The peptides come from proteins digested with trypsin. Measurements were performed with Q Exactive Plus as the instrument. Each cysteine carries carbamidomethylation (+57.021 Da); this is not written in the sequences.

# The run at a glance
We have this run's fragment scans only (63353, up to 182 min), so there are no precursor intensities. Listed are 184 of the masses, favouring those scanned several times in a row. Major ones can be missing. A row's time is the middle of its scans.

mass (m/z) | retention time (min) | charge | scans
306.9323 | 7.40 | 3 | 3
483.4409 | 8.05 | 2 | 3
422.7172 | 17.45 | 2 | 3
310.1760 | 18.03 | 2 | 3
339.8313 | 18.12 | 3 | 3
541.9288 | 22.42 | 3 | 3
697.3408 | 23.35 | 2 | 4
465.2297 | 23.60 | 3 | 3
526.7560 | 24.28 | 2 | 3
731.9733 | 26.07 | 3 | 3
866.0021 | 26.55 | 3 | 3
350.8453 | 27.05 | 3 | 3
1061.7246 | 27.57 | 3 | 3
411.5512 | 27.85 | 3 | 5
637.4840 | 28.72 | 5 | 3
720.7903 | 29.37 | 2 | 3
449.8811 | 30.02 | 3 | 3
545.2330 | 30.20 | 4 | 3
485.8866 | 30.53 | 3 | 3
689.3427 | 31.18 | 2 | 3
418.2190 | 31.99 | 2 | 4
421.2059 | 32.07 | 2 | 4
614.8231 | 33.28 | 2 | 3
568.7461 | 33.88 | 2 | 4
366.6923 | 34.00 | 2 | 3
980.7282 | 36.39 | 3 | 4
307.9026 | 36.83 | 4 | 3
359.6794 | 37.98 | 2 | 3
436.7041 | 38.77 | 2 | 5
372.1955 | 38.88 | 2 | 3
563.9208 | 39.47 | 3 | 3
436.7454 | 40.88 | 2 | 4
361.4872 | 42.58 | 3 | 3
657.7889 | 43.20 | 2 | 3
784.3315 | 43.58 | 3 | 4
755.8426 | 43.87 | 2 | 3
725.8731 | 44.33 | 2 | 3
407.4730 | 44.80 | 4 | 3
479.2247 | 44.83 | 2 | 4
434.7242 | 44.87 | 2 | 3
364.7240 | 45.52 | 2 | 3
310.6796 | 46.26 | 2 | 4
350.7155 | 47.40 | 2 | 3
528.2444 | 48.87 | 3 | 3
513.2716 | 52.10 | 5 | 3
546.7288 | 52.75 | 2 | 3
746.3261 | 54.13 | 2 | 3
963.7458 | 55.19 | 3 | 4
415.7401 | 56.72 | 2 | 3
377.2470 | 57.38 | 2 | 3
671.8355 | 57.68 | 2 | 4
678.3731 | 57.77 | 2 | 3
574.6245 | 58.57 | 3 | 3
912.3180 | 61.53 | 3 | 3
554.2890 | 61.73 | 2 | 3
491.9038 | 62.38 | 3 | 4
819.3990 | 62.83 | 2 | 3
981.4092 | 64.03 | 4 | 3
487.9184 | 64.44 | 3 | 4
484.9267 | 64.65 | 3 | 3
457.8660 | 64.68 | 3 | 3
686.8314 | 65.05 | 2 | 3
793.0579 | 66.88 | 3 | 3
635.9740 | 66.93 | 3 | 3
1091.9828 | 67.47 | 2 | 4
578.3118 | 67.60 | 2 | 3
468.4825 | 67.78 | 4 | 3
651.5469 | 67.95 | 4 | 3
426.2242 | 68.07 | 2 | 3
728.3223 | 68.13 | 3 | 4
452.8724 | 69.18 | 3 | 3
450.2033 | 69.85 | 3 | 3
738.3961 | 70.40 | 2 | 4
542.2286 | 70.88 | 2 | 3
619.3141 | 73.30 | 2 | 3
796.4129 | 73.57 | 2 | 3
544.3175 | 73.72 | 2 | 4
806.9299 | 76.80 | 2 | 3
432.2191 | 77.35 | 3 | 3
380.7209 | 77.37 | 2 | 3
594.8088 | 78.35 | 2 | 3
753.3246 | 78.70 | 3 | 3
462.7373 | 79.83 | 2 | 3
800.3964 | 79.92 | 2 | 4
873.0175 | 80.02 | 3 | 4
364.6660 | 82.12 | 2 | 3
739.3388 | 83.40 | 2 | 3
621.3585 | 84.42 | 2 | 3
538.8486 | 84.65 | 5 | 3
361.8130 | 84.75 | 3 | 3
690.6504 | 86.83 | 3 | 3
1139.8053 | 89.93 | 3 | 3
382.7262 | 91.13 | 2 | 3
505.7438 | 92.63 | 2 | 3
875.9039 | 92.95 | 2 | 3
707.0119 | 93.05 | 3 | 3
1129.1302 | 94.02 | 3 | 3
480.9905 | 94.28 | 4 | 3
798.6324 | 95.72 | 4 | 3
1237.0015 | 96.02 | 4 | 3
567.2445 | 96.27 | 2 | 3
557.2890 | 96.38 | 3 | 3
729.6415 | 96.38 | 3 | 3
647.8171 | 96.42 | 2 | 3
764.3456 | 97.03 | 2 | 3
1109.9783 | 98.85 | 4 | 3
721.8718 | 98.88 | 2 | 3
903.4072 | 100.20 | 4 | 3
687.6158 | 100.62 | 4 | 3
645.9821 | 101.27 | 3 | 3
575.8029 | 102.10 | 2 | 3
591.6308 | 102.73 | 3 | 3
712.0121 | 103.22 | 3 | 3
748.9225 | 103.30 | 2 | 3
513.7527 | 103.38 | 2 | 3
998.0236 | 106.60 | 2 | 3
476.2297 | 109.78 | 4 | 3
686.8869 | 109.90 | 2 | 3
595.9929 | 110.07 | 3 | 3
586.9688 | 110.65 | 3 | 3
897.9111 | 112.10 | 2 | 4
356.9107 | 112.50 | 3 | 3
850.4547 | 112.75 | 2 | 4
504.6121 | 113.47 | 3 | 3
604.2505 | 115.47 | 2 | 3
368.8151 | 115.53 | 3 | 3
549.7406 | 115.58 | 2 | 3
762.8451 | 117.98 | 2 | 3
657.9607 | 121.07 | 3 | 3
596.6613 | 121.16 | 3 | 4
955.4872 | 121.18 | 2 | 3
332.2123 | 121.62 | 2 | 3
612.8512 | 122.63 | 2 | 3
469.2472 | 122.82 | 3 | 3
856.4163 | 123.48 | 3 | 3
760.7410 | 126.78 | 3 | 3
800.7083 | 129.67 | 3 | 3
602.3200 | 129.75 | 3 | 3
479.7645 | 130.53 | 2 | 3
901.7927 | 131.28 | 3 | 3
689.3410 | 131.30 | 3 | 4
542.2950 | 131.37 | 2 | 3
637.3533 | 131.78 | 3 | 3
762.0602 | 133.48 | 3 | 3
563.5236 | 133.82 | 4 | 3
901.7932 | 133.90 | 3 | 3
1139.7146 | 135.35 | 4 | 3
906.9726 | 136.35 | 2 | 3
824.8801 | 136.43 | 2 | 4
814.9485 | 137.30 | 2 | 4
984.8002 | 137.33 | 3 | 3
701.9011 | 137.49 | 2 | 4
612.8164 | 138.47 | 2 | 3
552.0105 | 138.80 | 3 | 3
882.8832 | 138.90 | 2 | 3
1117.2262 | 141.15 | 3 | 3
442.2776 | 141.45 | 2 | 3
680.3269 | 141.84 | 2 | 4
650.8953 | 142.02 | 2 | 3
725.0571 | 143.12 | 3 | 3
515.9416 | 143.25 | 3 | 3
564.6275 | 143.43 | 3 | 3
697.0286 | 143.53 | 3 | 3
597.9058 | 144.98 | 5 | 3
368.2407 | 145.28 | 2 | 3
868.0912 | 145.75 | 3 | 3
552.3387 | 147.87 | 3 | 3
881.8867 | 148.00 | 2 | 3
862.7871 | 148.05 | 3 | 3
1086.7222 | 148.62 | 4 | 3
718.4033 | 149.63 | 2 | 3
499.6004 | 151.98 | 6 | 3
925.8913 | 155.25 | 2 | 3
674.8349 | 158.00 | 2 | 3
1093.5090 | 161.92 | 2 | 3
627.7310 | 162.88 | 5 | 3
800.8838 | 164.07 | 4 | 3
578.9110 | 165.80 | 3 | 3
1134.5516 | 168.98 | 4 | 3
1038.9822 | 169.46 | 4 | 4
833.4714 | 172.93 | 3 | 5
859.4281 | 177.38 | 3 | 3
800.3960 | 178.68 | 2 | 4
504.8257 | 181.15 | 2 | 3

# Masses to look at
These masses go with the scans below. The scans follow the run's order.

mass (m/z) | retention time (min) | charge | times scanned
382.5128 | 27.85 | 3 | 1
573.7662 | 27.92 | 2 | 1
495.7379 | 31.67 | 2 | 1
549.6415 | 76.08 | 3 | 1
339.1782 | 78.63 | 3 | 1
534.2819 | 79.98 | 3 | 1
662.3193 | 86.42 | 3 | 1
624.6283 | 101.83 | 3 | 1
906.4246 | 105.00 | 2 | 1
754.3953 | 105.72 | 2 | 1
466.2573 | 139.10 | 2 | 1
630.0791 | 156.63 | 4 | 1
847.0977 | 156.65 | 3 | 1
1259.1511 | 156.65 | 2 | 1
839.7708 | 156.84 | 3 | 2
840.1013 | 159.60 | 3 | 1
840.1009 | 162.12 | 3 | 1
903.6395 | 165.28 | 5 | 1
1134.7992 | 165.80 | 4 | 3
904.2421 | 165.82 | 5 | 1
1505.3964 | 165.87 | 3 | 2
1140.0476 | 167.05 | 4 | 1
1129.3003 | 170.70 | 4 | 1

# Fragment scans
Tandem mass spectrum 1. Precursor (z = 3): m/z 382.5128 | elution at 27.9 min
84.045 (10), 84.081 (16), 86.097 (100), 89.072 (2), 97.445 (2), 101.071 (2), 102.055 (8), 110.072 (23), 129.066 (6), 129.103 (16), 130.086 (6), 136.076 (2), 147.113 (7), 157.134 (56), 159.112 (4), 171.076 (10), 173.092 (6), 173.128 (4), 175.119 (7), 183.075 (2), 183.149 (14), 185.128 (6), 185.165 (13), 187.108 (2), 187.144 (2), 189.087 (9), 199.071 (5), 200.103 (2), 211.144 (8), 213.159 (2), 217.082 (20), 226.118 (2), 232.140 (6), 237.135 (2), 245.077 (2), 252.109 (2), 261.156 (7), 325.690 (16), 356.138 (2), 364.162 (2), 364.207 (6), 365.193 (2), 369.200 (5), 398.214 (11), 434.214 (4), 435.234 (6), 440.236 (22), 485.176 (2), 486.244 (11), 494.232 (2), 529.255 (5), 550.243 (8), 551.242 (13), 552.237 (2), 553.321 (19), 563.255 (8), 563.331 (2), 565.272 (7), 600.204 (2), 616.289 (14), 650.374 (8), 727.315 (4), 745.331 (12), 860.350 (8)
Peak assignments: y1 +K (147.113); y2 +N (261.156); y3 +H (398.214); y4 +M (529.255); y5 +S (616.289); y6 +E (745.331); y7 +D (860.350); b2 +AI (185.128); y1-18 (129.103); y1-17 (130.086); y6-18 (727.315); y6-18^2 (364.162); a2 (157.134); TD-28 internal (189.087); TD-18 internal (199.071); TD internal (217.082); DE internal (245.077); HN internal (252.109); SMH internal (356.138); immonium E-18 (84.045); immonium K-17 (84.081); immonium L/I (86.097); immonium E (102.055); immonium H (110.072)
Proposed peptide: AITDESMHNK, probability 99%

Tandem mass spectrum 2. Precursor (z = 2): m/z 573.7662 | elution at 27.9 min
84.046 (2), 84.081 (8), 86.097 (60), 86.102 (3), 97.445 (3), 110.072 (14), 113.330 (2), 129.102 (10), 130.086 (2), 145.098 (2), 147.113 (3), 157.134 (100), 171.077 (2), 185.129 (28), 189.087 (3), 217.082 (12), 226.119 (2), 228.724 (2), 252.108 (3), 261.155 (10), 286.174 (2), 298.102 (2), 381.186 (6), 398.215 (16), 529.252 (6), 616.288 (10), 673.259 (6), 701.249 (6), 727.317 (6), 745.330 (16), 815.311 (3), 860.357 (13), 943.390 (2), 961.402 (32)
Peak assignments: y1 +K (147.113); y2 +N (261.155); y3 +H (398.215); y4 +M (529.252); y5 +S (616.288); y6 +E (745.330); y7 +D (860.357); y8 +T (961.402); b2 +AI (185.129); b3 +T (286.174); y1-18 (129.102); y1-17 (130.086); y3-17 (381.186); y6-18 (727.317); y8-18 (943.390); a2 (157.134); TD-28 internal (189.087); TD internal (217.082); HN internal (252.108); immonium E-18 (84.046); immonium K-17 (84.081); immonium L/I (86.097); immonium H (110.072)
Proposed peptide: AITDESMHNK with an M+1 precursor, probability 99%

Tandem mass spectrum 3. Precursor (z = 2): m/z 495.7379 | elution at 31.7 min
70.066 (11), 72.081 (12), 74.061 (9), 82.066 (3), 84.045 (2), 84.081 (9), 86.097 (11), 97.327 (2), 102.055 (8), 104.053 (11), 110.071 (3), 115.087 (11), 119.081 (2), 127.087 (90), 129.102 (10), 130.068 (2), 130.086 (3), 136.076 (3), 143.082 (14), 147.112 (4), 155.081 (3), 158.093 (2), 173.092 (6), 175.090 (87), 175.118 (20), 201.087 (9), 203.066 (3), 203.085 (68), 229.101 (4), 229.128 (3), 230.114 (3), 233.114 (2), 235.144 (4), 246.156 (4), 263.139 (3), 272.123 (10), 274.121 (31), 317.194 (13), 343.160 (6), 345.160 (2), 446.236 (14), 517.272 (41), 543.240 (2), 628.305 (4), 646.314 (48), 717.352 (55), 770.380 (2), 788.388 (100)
Peak assignments: y1 +R (175.118); y2 +A (246.156); y3 +A (317.194); y4 +E (446.236); y5 +A (517.272); y6 +E (646.314); y7 +A (717.352); y8 +A (788.388); b2 +AM (203.085); b3 +A (274.121); b4 +A (345.160); y1-17 (158.093); y2-17 (229.128); y6-18 (628.305); y8-18 (770.380); a2 (175.090); AA-28 internal (115.087); AA internal (143.082); AE-28 internal (173.092); AE internal (201.087); AAE internal (272.123); AAEA internal (343.160); immonium E-18 (84.045); immonium E (102.055); immonium M (104.053)
Proposed peptide: AMAAEAEAAR, probability 99%

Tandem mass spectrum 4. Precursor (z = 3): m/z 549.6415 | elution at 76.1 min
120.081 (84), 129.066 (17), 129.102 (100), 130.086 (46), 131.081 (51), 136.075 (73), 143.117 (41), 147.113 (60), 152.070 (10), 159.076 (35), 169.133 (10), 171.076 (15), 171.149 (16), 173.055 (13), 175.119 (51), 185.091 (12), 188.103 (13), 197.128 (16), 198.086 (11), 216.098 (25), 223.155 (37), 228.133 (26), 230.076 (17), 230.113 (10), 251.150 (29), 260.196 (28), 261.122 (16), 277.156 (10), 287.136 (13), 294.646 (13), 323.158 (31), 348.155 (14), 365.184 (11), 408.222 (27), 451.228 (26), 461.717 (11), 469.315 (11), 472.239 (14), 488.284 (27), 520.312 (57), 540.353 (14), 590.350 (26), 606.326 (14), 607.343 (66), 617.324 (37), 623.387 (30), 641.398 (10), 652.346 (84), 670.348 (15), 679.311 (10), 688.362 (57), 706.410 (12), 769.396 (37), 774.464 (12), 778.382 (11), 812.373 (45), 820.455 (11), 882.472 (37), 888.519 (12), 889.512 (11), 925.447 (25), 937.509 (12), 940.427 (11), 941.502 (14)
Peak assignments: y1 +K (147.113); y2 +I (260.196); y5 +TQT (590.350); y7 +AI (774.464); y8 +N (888.519); b2 +HI (251.150); b4 +AE (451.228); b5^2 +H (294.646); b6^2 +G (323.158); b9^2 +LNA (472.239); y1-18 (129.102); y1-17 (130.086); a2 (223.155)
Proposed peptide: HIAEHGLNAITQTIK with an M+1 precursor, probability 99%

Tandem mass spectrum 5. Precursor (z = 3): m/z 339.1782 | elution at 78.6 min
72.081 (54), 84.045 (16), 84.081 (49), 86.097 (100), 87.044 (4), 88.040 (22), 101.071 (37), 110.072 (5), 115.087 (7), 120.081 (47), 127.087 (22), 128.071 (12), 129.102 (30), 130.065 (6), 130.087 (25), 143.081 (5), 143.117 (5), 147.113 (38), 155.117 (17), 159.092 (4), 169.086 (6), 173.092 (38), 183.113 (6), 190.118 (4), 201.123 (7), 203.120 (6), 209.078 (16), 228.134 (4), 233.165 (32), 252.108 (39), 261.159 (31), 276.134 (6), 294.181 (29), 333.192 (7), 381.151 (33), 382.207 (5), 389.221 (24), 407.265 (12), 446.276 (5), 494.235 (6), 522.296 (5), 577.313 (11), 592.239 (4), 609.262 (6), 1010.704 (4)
Peak assignments: y1 +K (147.113); y2 +F (294.181); y3 +L (407.265); y4 +D (522.296); b2 +NH (252.108); b3 +E (381.151); b4 +L (494.235); b5 +D (609.262); y1-18 (129.102); y1-17 (130.087); b5-17 (592.239); LF-28 internal (233.165); LF internal (261.159); immonium E-18 (84.045); immonium K-17 (84.081); immonium L/I (86.097); immonium D (88.040); immonium H (110.072); immonium F (120.081)
Proposed peptide: NHELDLFK, probability 99%

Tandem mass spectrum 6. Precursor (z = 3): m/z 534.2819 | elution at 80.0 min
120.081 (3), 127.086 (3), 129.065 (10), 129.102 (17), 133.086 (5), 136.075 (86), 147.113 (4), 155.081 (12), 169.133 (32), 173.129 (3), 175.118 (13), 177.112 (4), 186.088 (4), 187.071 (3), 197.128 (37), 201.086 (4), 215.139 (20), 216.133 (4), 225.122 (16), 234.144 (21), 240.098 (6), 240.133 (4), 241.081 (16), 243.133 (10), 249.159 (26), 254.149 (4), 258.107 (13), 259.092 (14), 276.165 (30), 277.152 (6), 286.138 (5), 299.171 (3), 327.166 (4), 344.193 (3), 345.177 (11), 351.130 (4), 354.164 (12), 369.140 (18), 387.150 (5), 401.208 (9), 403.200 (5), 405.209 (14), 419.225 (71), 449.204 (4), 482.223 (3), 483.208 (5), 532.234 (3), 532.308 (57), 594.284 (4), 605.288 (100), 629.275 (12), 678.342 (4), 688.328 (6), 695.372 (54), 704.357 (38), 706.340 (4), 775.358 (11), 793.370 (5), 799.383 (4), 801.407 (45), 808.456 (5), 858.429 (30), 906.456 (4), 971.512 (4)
Peak assignments: y1 +K (147.113); y2 +S (234.144); y4 +GQ (419.225); y5 +I (532.308); y6 +Y (695.372); y7 +L (808.456); b6 (706.340); b7 +S (793.370); b8 +L (906.456); y1-18 (129.102); y2-18 (216.133); y3-18 (344.193); y3-17 (345.177); y6-17 (678.342); b2-18 (240.133); b6-18 (688.328); b7-18 (775.358); VGE internal (286.138); IGQ internal (299.171); VGEY internal (449.204); immonium Y (136.075)
Proposed peptide: EKVGEYSLYIGQSK, probability 90%
Likely also present: ELEEQLGPVAEETR (3+, m/z 533.93): y1 (175.118); b2 (243.133); y2 (276.165); y3 (405.209); y5 (605.288); b5 (629.275); y6 (704.357); b7 (799.383); y7 (801.407); y8 (858.429); y9 (971.512)

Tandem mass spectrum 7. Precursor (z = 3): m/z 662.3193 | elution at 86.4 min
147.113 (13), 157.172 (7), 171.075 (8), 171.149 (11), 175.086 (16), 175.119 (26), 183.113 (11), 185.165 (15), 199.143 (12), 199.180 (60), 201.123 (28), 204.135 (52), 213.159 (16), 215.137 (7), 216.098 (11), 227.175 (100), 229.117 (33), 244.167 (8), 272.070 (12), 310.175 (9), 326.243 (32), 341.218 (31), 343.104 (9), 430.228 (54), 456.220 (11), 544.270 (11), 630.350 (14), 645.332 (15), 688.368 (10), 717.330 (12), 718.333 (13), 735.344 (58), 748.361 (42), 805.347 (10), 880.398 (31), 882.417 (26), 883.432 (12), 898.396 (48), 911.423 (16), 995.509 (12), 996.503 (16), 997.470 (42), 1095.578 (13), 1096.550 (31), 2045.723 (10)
Peak assignments: y1 +K (147.113); y2 +G (204.135); y4 +PE (430.228); y5 +N (544.270); y7 +GF (748.361); y8 +Y (911.423); y8^2 (456.220); b2 +TN (216.098); b6 (718.333); b15-18^2 (882.417)
Proposed peptide: TNQCTLKEVYGFNPEGK, probability 99%

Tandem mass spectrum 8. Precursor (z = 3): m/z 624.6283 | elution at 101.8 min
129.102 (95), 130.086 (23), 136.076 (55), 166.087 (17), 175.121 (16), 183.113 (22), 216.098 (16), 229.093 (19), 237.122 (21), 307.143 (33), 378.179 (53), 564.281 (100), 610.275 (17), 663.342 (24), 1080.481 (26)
Peak assignments: y2 +CK (307.143); y3 +A (378.179); y5 +SV (564.281); y6 +V (663.342); b2 +[Carbamyl]-AN (229.093); b5 +LMH (610.275); b10 (1080.481); y1-18 (129.102); y1-17 (130.086)
Proposed peptide: [Carbamyl]-ANLMHNLGGEEVSVACK, probability 40%; or none of these, probability 60%

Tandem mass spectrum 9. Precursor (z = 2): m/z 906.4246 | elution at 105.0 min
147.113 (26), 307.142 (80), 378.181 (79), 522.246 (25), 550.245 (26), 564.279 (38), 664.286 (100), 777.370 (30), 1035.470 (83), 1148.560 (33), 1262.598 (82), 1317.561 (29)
Peak assignments: y1 +K (147.113); y2 +C (307.142); y3 +A (378.181); y5 +SV (564.279); y10 (1035.470); y11 +L (1148.560); y12 +N (1262.598); b5 (550.245); b6 +N (664.286); b7 +L (777.370); a5 (522.246)
Proposed peptide: AN[Ammonia-loss]LMHNLGGEEVSVACK, probability 35%; or none of these, probability 65%

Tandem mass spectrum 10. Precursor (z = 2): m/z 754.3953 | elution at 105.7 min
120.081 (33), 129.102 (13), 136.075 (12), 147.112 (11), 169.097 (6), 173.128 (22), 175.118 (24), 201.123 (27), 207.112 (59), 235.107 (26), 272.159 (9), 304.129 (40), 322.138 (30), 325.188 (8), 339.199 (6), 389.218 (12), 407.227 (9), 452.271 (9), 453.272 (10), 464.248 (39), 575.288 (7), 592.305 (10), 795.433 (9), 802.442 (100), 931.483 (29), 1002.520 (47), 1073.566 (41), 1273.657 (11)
Peak assignments: y1 +K (147.112); y3 +PY (407.227); y4 +G (464.248); y5 +Q (592.305); y7 +PI (802.442); y8 +E (931.483); y9 +A (1002.520); y10 +A (1073.566); b2 +SF (235.107); b3 +S (322.138); y1-18 (129.102); y3-18 (389.218); b3-18 (304.129); a2 (207.112); SL-28 internal (173.128); SL internal (201.123); SLA internal (272.159); PIQ internal (339.199); immonium F (120.081); immonium Y (136.075)
Proposed peptide: SFSLAAEPIQGPYK, probability 99%

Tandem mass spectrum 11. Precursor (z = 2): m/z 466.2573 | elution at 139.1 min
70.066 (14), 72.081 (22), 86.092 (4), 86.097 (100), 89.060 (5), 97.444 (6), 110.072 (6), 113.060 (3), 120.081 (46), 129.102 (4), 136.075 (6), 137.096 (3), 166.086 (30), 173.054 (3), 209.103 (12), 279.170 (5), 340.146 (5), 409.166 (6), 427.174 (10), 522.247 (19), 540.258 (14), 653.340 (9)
Peak assignments: y1 +F (166.086); y2 +L (279.170); b2 +AH (209.103); b3 +M (340.146); b4 +S (427.174); b5 +I (540.258); b6 +I (653.340); b4-18 (409.166); b5-18 (522.247); immonium L/I (86.097); immonium H (110.072); immonium F (120.081)
Proposed peptide: AHMSIILF, probability 99%

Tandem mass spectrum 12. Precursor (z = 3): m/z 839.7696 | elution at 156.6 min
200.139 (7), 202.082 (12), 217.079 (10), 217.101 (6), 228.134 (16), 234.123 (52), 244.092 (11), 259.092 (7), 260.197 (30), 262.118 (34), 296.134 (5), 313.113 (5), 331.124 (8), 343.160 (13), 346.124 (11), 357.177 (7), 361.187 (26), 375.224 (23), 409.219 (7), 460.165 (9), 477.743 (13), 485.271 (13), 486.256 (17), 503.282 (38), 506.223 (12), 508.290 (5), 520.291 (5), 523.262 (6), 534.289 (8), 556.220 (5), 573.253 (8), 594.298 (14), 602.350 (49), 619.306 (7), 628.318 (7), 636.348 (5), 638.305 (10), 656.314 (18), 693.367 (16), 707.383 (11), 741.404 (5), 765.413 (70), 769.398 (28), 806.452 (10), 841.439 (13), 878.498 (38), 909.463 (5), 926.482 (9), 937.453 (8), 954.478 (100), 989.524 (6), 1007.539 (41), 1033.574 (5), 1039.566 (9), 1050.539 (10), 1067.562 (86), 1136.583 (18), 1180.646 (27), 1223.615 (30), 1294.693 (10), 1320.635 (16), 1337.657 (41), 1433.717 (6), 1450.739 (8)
Peak assignments: y2 +LK (260.197); y3 +D (375.224); y4 +Q (503.282); y5 +V (602.350); y6 +Y (765.413); y7 +L (878.498); y8 +E (1007.539); y9 +E (1136.583); y10 +S (1223.615); y11 +N (1337.657); y12 +L (1450.739); b2 +NF (262.118); b3 +V (361.187); b6 +ASH (656.314); b7 +I (769.398); b9 +AN (954.478); b9^2 (477.743); b10 +I (1067.562); b10^2 (534.289); b11 +L (1180.646); b12 +N (1294.693); y4-18 (485.271); y4-17 (486.256); y8-18 (989.524); y11-17 (1320.635); y12-17 (1433.717); b6-18 (638.305); b9-17 (937.453); b10-17 (1050.539); a2 (234.123); a6 (628.318); a7 (741.404); a9 (926.482); a10 (1039.566); NI-28 internal (200.139); NS internal (202.082); NI internal (228.134); QD internal (244.092); EE internal (259.092); ASH internal (296.134); NSE-18 internal (313.113); NSE internal (331.124); VQD internal (343.160); SEE internal (346.124); QDL internal (357.177); ASHI internal (409.219); NSEE internal (460.165); YVQD internal (506.223)
Proposed peptide: NFVASHIANILNSEELYVQDLK, probability 99%

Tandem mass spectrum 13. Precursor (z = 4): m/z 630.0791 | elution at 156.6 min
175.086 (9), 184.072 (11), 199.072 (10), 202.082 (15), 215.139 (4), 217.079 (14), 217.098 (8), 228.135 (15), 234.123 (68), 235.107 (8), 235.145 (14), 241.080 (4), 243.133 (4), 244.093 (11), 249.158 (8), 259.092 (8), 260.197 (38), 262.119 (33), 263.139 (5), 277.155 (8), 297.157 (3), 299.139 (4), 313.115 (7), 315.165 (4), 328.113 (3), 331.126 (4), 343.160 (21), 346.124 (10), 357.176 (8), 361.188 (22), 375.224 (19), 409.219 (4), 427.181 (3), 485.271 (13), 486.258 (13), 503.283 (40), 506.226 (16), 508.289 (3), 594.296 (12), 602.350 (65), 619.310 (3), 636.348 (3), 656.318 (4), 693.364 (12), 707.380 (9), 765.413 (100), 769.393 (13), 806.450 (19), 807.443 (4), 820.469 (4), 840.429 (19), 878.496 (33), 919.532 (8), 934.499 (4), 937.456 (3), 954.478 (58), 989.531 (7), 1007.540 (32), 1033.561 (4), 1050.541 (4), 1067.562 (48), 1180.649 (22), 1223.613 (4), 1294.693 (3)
The same neutral mass as scan 12, in a different charge state and at about the same time. Shared peaks include scan 12's y2, y3, y4, y5, y6, y7, y8 and y10.
Peak assignments: y2 +LK (260.197); y3 +D (375.224); y4 +Q (503.283); y5 +V (602.350); y6 +Y (765.413); y7 +L (878.496); y8 +E (1007.540); y10 +SE (1223.613); b2 +NF (262.119); b3 +V (361.188); b6 +ASH (656.318); b7 +I (769.393); b8 +A (840.429); b9 +N (954.478); b10 +I (1067.562); b11 +L (1180.649); b12 +N (1294.693); y4-18 (485.271); y4-17 (486.258); y8-18 (989.531); b9-17 (937.456); b10-17 (1050.541); a2 (234.123); NS-18 internal (184.072); NS internal (202.082); EL-28 internal (215.139); NI internal (228.135); YV-28 internal (235.145); EE-18 internal (241.080); EL internal (243.133); QD internal (244.093); LY-28 internal (249.158); EE internal (259.092); YV internal (263.139); LY internal (277.155); LNS-18 internal (297.157); NSE-18 internal (313.115); LNS internal (315.165); SEE-18 internal (328.113); NSE internal (331.126); VQD internal (343.160); SEE internal (346.124); QDL internal (357.176); ASHI internal (409.219); YVQD internal (506.226)
Proposed peptide: NFVASHIANILNSEELYVQDLK, probability 99%

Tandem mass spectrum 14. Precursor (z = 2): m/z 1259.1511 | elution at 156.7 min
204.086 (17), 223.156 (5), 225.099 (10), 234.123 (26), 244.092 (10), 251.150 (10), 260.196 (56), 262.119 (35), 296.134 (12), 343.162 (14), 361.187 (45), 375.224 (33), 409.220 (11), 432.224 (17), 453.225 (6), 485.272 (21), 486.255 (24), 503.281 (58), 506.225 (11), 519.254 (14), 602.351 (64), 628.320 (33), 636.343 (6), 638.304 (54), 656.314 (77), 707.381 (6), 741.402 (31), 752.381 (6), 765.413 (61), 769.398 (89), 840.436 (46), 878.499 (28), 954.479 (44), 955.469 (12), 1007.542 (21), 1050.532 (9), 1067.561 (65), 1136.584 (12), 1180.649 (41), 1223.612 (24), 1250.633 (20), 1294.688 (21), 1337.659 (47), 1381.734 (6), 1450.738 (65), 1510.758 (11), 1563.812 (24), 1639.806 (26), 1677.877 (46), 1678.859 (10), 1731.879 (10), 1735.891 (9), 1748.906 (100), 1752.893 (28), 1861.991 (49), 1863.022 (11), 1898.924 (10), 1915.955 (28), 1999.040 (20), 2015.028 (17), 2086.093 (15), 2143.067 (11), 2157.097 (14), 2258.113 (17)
Same neutral mass as scan 13, at another charge and at about the same time. Recurring here: that scan's y2, y3, y4, y5, y6, y7, y8 and y10.
Peak assignments: y2 +LK (260.196); y3 +D (375.224); y4 +Q (503.281); y5 +V (602.351); y6 +Y (765.413); y7 +L (878.499); y8 +E (1007.542); y9 +E (1136.584); y10 +S (1223.612); y11 +N (1337.659); y12 +L (1450.738); y13 +I (1563.812); y14 +N (1677.877); y15 +A (1748.906); y16 +I (1861.991); y17 +H (1999.040); y18 +S (2086.093); y19 +A (2157.097); b2 +NF (262.119); b3 +V (361.187); b4 +A (432.224); b5 +S (519.254); b6 +H (656.314); b7 +I (769.398); b8 +A (840.436); b9 +N (954.479); b10 +I (1067.561); b11 +L (1180.649); b12 +N (1294.688); b13 +S (1381.734); b14 +E (1510.758); b15 +E (1639.806); b16 +L (1752.893); b17 +Y (1915.955); b18 +V (2015.028); b19 +Q (2143.067); b20 +D (2258.113); y4-18 (485.272); y4-17 (486.255); y15-17 (1731.879); b6-18 (638.304); b10-17 (1050.532); b17-17 (1898.924); a2 (234.123); a6 (628.320); a7 (741.402); precursor-17^2 (1250.633); HI-28 internal (223.156); SH internal (225.099); QD internal (244.092); HI internal (251.150); ASH internal (296.134); VQD internal (343.162); ASHI internal (409.220); YVQD internal (506.225)
Proposed peptide: NFVASHIANILNSEELYVQDLK, probability 99%

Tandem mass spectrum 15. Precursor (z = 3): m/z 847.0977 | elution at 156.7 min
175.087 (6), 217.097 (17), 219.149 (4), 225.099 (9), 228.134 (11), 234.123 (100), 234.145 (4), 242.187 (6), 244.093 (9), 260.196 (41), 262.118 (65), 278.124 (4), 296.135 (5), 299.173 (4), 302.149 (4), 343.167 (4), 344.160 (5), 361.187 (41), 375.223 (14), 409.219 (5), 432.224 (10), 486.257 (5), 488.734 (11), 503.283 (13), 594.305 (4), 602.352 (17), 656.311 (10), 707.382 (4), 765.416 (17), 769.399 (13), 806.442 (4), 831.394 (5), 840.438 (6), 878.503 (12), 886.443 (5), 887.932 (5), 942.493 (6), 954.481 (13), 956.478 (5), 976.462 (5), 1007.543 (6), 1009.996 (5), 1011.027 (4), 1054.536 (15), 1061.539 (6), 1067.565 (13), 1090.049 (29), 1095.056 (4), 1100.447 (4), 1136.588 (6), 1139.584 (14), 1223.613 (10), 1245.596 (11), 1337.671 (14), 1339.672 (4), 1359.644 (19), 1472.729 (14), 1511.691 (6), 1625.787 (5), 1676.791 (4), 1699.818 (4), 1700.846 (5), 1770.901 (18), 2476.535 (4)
Relative to scan 14, the neutral mass is about 21.98 Da heavier. Shared peaks include scan 14's b10, y2, y3, y4, y5, y6, y7 and y8. Moved by the same mass: scan 14's y10 to 1245.596, y11 to 1359.644, y12 to 1472.729, y15 to 1770.901.
Peak assignments: y2 +LK (260.196); y3 +D (375.223); y4 +Q (503.283); y5 +V (602.352); y6 +Y (765.416); y7 +L (878.503); y8 +E (1007.543); y10 +SE[Cation:Na] (1245.596); y11 +N (1359.644); y12 +L (1472.729); y15 +ANI (1770.901); y16^2 +I (942.493); y17^2 +H (1011.027); y18^2 +S (1054.536); y19^2 +A (1090.049); y20^2 +V (1139.584); b2 +NF (262.118); b3 +V (361.187); b4 +A (432.224); b6 +SH (656.311); b7 +I (769.399); b8 +A (840.438); b9 +N (954.481); b10 +I (1067.565); b15^2 (831.394); b16^2 +L (887.932); y2-18 (242.187); y4-17 (486.257); b3-17 (344.160); b18-18^2 (1009.996); a2 (234.123); SH internal (225.099); NI internal (228.134); QD internal (244.093); ASH-18 internal (278.124); ASH internal (296.135); IAN internal (299.173); ASHI internal (409.219)
Proposed peptide: NFVASHIANILNSEELYVQDLK and a sodium ion in place of a proton (+21.982 Da), position not fixed by the fragments, probability 90%

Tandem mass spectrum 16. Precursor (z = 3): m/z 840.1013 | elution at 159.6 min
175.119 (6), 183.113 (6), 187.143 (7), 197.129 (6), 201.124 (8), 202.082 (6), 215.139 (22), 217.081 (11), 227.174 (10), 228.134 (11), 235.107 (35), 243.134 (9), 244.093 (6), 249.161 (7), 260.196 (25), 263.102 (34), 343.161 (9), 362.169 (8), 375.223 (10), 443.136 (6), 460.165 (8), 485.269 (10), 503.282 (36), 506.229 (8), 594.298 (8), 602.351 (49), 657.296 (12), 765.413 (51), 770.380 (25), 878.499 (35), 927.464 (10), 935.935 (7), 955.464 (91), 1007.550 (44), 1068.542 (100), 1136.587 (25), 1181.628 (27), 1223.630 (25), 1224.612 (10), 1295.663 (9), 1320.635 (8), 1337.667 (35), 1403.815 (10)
Compared with scan 14, the neutral mass is about 0.99 Da heavier. Shared peaks include scan 14's y4, y5, y6, y7, y8, y9, y10 and y11. Shifted by that mass: scan 14's b6 to 657.296, b7 to 770.380, b9 to 955.464, b10 to 1068.542, b11 to 1181.628.
Peak assignments: y2 +LK (260.196); y3 +D (375.223); y4 +Q (503.282); y5 +V (602.351); y6 +Y (765.413); y7 +L (878.499); y8 +E (1007.550); y9 +E (1136.587); y10 +S (1223.630); y11 +N (1337.667); b2 +N[Deamidated]F (263.102); b3 +V (362.169); b6 +ASH (657.296); b7 +I (770.380); b9 +AN (955.464); b10 +I (1068.542); b11 +L (1181.628); b12 +N (1295.663); y4-18 (485.269); y11-17 (1320.635); a2 (235.107); a9 (927.464); NS internal (202.082); EL-28 internal (215.139); SE internal (217.081); IL internal (227.174); NI internal (228.134); EL internal (243.134); QD internal (244.093); VQD internal (343.161); NSEE internal (460.165)
Proposed peptide: N[Deamidated]FVASHIANILNSEELYVQDLK, probability 98%

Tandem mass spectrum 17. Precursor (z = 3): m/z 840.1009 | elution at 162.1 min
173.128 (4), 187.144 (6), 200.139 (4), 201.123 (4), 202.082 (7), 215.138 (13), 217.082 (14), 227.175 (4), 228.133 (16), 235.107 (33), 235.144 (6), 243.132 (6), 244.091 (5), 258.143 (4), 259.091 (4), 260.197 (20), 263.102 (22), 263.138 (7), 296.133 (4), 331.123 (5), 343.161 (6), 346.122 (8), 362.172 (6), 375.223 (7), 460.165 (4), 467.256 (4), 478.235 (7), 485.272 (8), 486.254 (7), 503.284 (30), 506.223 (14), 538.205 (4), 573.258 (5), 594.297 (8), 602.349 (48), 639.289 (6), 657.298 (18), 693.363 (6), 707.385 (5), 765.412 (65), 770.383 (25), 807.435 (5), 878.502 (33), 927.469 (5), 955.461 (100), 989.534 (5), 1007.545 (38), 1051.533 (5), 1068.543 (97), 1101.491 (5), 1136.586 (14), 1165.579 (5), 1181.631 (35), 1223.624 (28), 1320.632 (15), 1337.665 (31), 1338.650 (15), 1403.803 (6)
Same precursor as scan 16, but 3 min later. The peaks in common include that scan's y4, y5, y6, y7, y8, y9, y10 and y11.
Peak assignments: y2 +LK (260.197); y3 +D (375.223); y4 +Q (503.284); y5 +V (602.349); y6 +Y (765.412); y7 +L (878.502); y8 +E (1007.545); y9 +E (1136.586); y10 +S (1223.624); y11 +N (1337.665); b2 +N[Deamidated]F (263.102); b3 +V (362.172); b6 +ASH (657.298); b7 +I (770.383); b9 +AN (955.461); b9^2 (478.235); b10 +I (1068.543); b11 +L (1181.631); y4-18 (485.272); y4-17 (486.254); y8-18 (989.534); y11-17 (1320.632); b6-18 (639.289); b10-17 (1051.533); a2 (235.107); a9 (927.469); NI-28 internal (200.139); NS internal (202.082); EL-28 internal (215.138); SE internal (217.082); IL internal (227.175); NI internal (228.133); YV-28 internal (235.144); EL internal (243.132); QD internal (244.091); VAS internal (258.143); EE internal (259.091); YV internal (263.138); ASH internal (296.133); NSE internal (331.123); VQD internal (343.161); SEE internal (346.122); NSEE internal (460.165); YVQD internal (506.223)
Proposed peptide: N[Deamidated]FVASHIANILNSEELYVQDLK, probability 98%

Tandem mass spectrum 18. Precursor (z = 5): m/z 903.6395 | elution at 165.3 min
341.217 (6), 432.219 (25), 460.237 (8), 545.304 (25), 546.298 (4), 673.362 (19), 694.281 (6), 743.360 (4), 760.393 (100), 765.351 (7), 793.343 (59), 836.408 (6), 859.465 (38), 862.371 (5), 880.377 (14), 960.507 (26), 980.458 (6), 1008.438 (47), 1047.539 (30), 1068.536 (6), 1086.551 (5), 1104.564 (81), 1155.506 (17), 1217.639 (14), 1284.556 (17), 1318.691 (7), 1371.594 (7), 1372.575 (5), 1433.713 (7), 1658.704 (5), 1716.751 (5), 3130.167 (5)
Peak assignments: y3 +QER (432.219); y4 +L (545.304); y5 +Q (673.362); y6 +S (760.393); y7 +V (859.465); y8 +T (960.507); y9 +S (1047.539); y10 +G (1104.564); y11 +L (1217.639); y12 +T (1318.691); y13 +D (1433.713); b6 (694.281); b7 +V (793.343); b8 +S (880.377); b9 +Q (1008.438); b10 +F (1155.506); b11 +E (1284.556); b12 +S (1371.594); b15 +SSL (1658.704); y6-17 (743.360); y10-18 (1086.551); b8-18 (862.371); a7 (765.351); LNL internal (341.217)
Proposed peptide: DSGRDYVSQFESSSLGQQLNLNLLENWDTLGSTVSQLQER, probability 90%

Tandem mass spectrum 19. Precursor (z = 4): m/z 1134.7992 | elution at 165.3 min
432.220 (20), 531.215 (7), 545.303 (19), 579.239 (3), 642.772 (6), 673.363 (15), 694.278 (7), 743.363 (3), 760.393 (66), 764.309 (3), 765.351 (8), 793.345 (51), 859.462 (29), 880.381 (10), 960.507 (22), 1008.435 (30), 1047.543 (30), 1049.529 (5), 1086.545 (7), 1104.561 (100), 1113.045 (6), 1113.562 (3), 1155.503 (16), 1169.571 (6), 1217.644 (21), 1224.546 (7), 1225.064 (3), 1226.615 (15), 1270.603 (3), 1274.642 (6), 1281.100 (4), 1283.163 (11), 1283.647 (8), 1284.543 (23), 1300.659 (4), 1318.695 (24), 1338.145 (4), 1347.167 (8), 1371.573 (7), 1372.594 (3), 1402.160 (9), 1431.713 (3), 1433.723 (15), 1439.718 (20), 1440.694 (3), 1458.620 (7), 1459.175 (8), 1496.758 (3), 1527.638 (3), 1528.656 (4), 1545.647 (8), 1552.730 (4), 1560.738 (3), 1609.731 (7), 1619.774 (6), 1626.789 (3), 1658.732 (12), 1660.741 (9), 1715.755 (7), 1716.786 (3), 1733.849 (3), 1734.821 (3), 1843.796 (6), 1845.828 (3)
Peak assignments: none made
Proposed peptide: no confident match

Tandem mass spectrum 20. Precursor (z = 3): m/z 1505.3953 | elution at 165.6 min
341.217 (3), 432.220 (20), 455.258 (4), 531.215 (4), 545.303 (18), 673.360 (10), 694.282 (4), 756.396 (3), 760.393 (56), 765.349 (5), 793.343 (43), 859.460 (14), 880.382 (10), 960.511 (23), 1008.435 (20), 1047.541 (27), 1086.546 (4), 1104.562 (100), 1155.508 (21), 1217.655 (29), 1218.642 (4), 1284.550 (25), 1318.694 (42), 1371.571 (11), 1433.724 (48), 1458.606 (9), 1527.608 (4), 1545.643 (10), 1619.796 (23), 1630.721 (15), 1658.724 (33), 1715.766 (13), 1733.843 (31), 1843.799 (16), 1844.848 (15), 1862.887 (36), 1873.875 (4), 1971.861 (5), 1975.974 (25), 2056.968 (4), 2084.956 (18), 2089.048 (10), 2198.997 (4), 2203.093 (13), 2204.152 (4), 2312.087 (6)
Same neutral mass as scan 18, in a different charge state and at about the same time. The peaks in common include that scan's y6, y7, y8, y9, y10, y11, y12 and y13.
Peak assignments: y3 +QER (432.220); y4 +L (545.303); y5 +Q (673.360); y6 +S (760.393); y7 +V (859.460); y8 +T (960.511); y9 +S (1047.541); y10 +G (1104.562); y11 +L (1217.655); y12 +T (1318.694); y13 +D (1433.724); y14 +W (1619.796); y15 +N (1733.843); y16 +E (1862.887); y17 +L (1975.974); y18 +L (2089.048); y19 +N (2203.093); b5 (531.215); b6 +Y (694.282); b7 +V (793.343); b8 +S (880.382); b9 +Q (1008.435); b10 +F (1155.508); b11 +E (1284.550); b12 +S (1371.571); b13 +S (1458.606); b14 +S (1545.643); b15 +L (1658.724); b16 +G (1715.766); b17 +Q (1843.799); b18 +Q (1971.861); b19 +L (2084.956); b20 +N (2198.997); b21 +L (2312.087); y10-18 (1086.546); a7 (765.349); LNL internal (341.217); LNLN internal (455.258)
Proposed peptide: DSGRDYVSQFESSSLGQQLNLNLLENWDTLGSTVSQLQER, probability 99%

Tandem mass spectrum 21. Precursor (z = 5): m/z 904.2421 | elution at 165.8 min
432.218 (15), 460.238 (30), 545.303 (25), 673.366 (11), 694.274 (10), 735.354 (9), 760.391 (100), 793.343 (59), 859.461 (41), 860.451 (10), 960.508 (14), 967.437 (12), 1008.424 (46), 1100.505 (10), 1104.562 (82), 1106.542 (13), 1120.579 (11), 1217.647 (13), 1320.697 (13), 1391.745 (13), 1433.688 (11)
Peak assignments: y3 +QER (432.218); y4 +L (545.303); y5 +Q (673.366); y6 +S (760.391); y7 +V (859.461); y8 +T (960.508); y10 +GS (1104.562); y11 +L (1217.647); b6 (694.274); b7 +V (793.343); b9 +SQ (1008.424)
Proposed peptide: DSGRDYVSQFESSSLGQQLNLNLLENWDTLGSTVSQLQER with an M+3 precursor, probability 80%; or none of these, probability 20%

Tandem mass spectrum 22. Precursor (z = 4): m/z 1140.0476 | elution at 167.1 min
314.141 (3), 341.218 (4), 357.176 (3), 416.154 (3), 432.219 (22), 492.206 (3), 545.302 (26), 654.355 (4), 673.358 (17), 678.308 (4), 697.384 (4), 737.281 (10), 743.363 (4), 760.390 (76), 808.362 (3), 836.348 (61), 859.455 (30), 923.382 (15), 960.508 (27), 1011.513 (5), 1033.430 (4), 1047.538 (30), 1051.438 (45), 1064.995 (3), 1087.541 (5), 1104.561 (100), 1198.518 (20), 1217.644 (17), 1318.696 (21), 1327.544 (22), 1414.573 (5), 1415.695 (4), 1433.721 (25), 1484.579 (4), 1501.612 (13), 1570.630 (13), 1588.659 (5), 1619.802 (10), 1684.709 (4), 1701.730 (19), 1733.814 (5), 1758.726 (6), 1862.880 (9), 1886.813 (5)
Relative to scan 20, this peptide measures about 43.00 Da heavier. Shared peaks include scan 20's y8, y9, y10, y11, y12, y13, y14 and y16. Shifted by that mass: that scan's b6 to 737.281, b7 to 836.348, b8 to 923.382, b9 to 1051.438, b10 to 1198.518.
Peak assignments: y3 +QER (432.219); y4 +L (545.302); y5 +Q (673.358); y6 +S (760.390); y7 +V (859.455); y8 +T (960.508); y9 +S (1047.538); y10 +G (1104.561); y11 +L (1217.644); y12 +T (1318.696); y13 +D (1433.721); y14 +W (1619.802); y16 +EN (1862.880); b6 (737.281); b7 +V (836.348); b8 +S (923.382); b9 +Q (1051.438); b10 +F (1198.518); b11 +E (1327.544); b12 +S (1414.573); b13 +S (1501.612); b14 +S (1588.659); b15 +L (1701.730); b16 +G (1758.726); b17 +Q (1886.813); y6-17 (743.363); y10-17 (1087.541); y13-18 (1415.695); b9-18 (1033.430); b13-17 (1484.579); b14-18 (1570.630); b15-17 (1684.709); LNL internal (341.218); LEN internal (357.176); NWD internal (416.154); SQFE internal (492.206)
Proposed peptide: [Carbamyl]-DSGRDYVSQFESSSLGQQLNLNLLENWDTLGSTVSQLQER, probability 60%; or none of these, probability 40%

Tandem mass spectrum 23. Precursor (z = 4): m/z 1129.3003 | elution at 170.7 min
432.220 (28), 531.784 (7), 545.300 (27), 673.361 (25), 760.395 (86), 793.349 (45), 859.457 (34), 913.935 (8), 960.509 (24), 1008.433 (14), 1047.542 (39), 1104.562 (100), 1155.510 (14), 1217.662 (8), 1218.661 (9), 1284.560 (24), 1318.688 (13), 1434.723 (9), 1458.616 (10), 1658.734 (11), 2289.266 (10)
The same neutral mass as scan 20, in a different charge state, but 5 min later. Recurring here: scan 20's y5, y6, y7, y8, y9, y10, y11 and y12.
Peak assignments: y3 +QER (432.220); y4 +L (545.300); y5 +Q (673.361); y6 +S (760.395); y7 +V (859.457); y8 +T (960.509); y9 +S (1047.542); y10 +G (1104.562); y11 +L (1217.662); y12 +T (1318.688); b7 (793.349); b9 +SQ (1008.433); b10 +F (1155.510); b11 +E (1284.560); b13 +SS (1458.616); b15 +SL (1658.734); y11 isotope (1218.661)
Proposed peptide: DSGRDYVSQFESSSLGQQLNLNLLENWDTLGSTVSQLQER, probability 90%

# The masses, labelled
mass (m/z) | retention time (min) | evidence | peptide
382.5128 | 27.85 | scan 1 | AITDESMHNK
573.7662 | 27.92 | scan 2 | AITDESMHNK with an M+1 precursor
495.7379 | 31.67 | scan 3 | AMAAEAEAAR
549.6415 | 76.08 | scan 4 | HIAEHGLNAITQTIK with an M+1 precursor
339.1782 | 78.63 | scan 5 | NHELDLFK
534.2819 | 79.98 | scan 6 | EKVGEYSLYIGQSK
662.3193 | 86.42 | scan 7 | TNQCTLKEVYGFNPEGK
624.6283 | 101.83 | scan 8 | [Carbamyl]-ANLMHNLGGEEVSVACK (only a guess)
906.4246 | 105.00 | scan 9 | AN[Ammonia-loss]LMHNLGGEEVSVACK (only a guess)
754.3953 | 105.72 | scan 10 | SFSLAAEPIQGPYK
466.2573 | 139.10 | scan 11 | AHMSIILF
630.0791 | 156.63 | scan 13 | NFVASHIANILNSEELYVQDLK
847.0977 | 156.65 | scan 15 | NFVASHIANILNSEELYVQDLK with a sodium ion in place of a proton (+21.982 Da); the site is not settled
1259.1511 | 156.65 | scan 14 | NFVASHIANILNSEELYVQDLK
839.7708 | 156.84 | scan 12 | NFVASHIANILNSEELYVQDLK
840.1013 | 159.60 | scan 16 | N[Deamidated]FVASHIANILNSEELYVQDLK
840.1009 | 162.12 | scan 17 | N[Deamidated]FVASHIANILNSEELYVQDLK
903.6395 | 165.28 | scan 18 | DSGRDYVSQFESSSLGQQLNLNLLENWDTLGSTVSQLQER
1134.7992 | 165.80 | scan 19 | not assigned
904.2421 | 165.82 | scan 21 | DSGRDYVSQFESSSLGQQLNLNLLENWDTLGSTVSQLQER with an M+3 precursor (uncertain)
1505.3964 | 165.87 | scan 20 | DSGRDYVSQFESSSLGQQLNLNLLENWDTLGSTVSQLQER
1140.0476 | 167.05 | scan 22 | [Carbamyl]-DSGRDYVSQFESSSLGQQLNLNLLENWDTLGSTVSQLQER (uncertain)
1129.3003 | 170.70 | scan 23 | DSGRDYVSQFESSSLGQQLNLNLLENWDTLGSTVSQLQER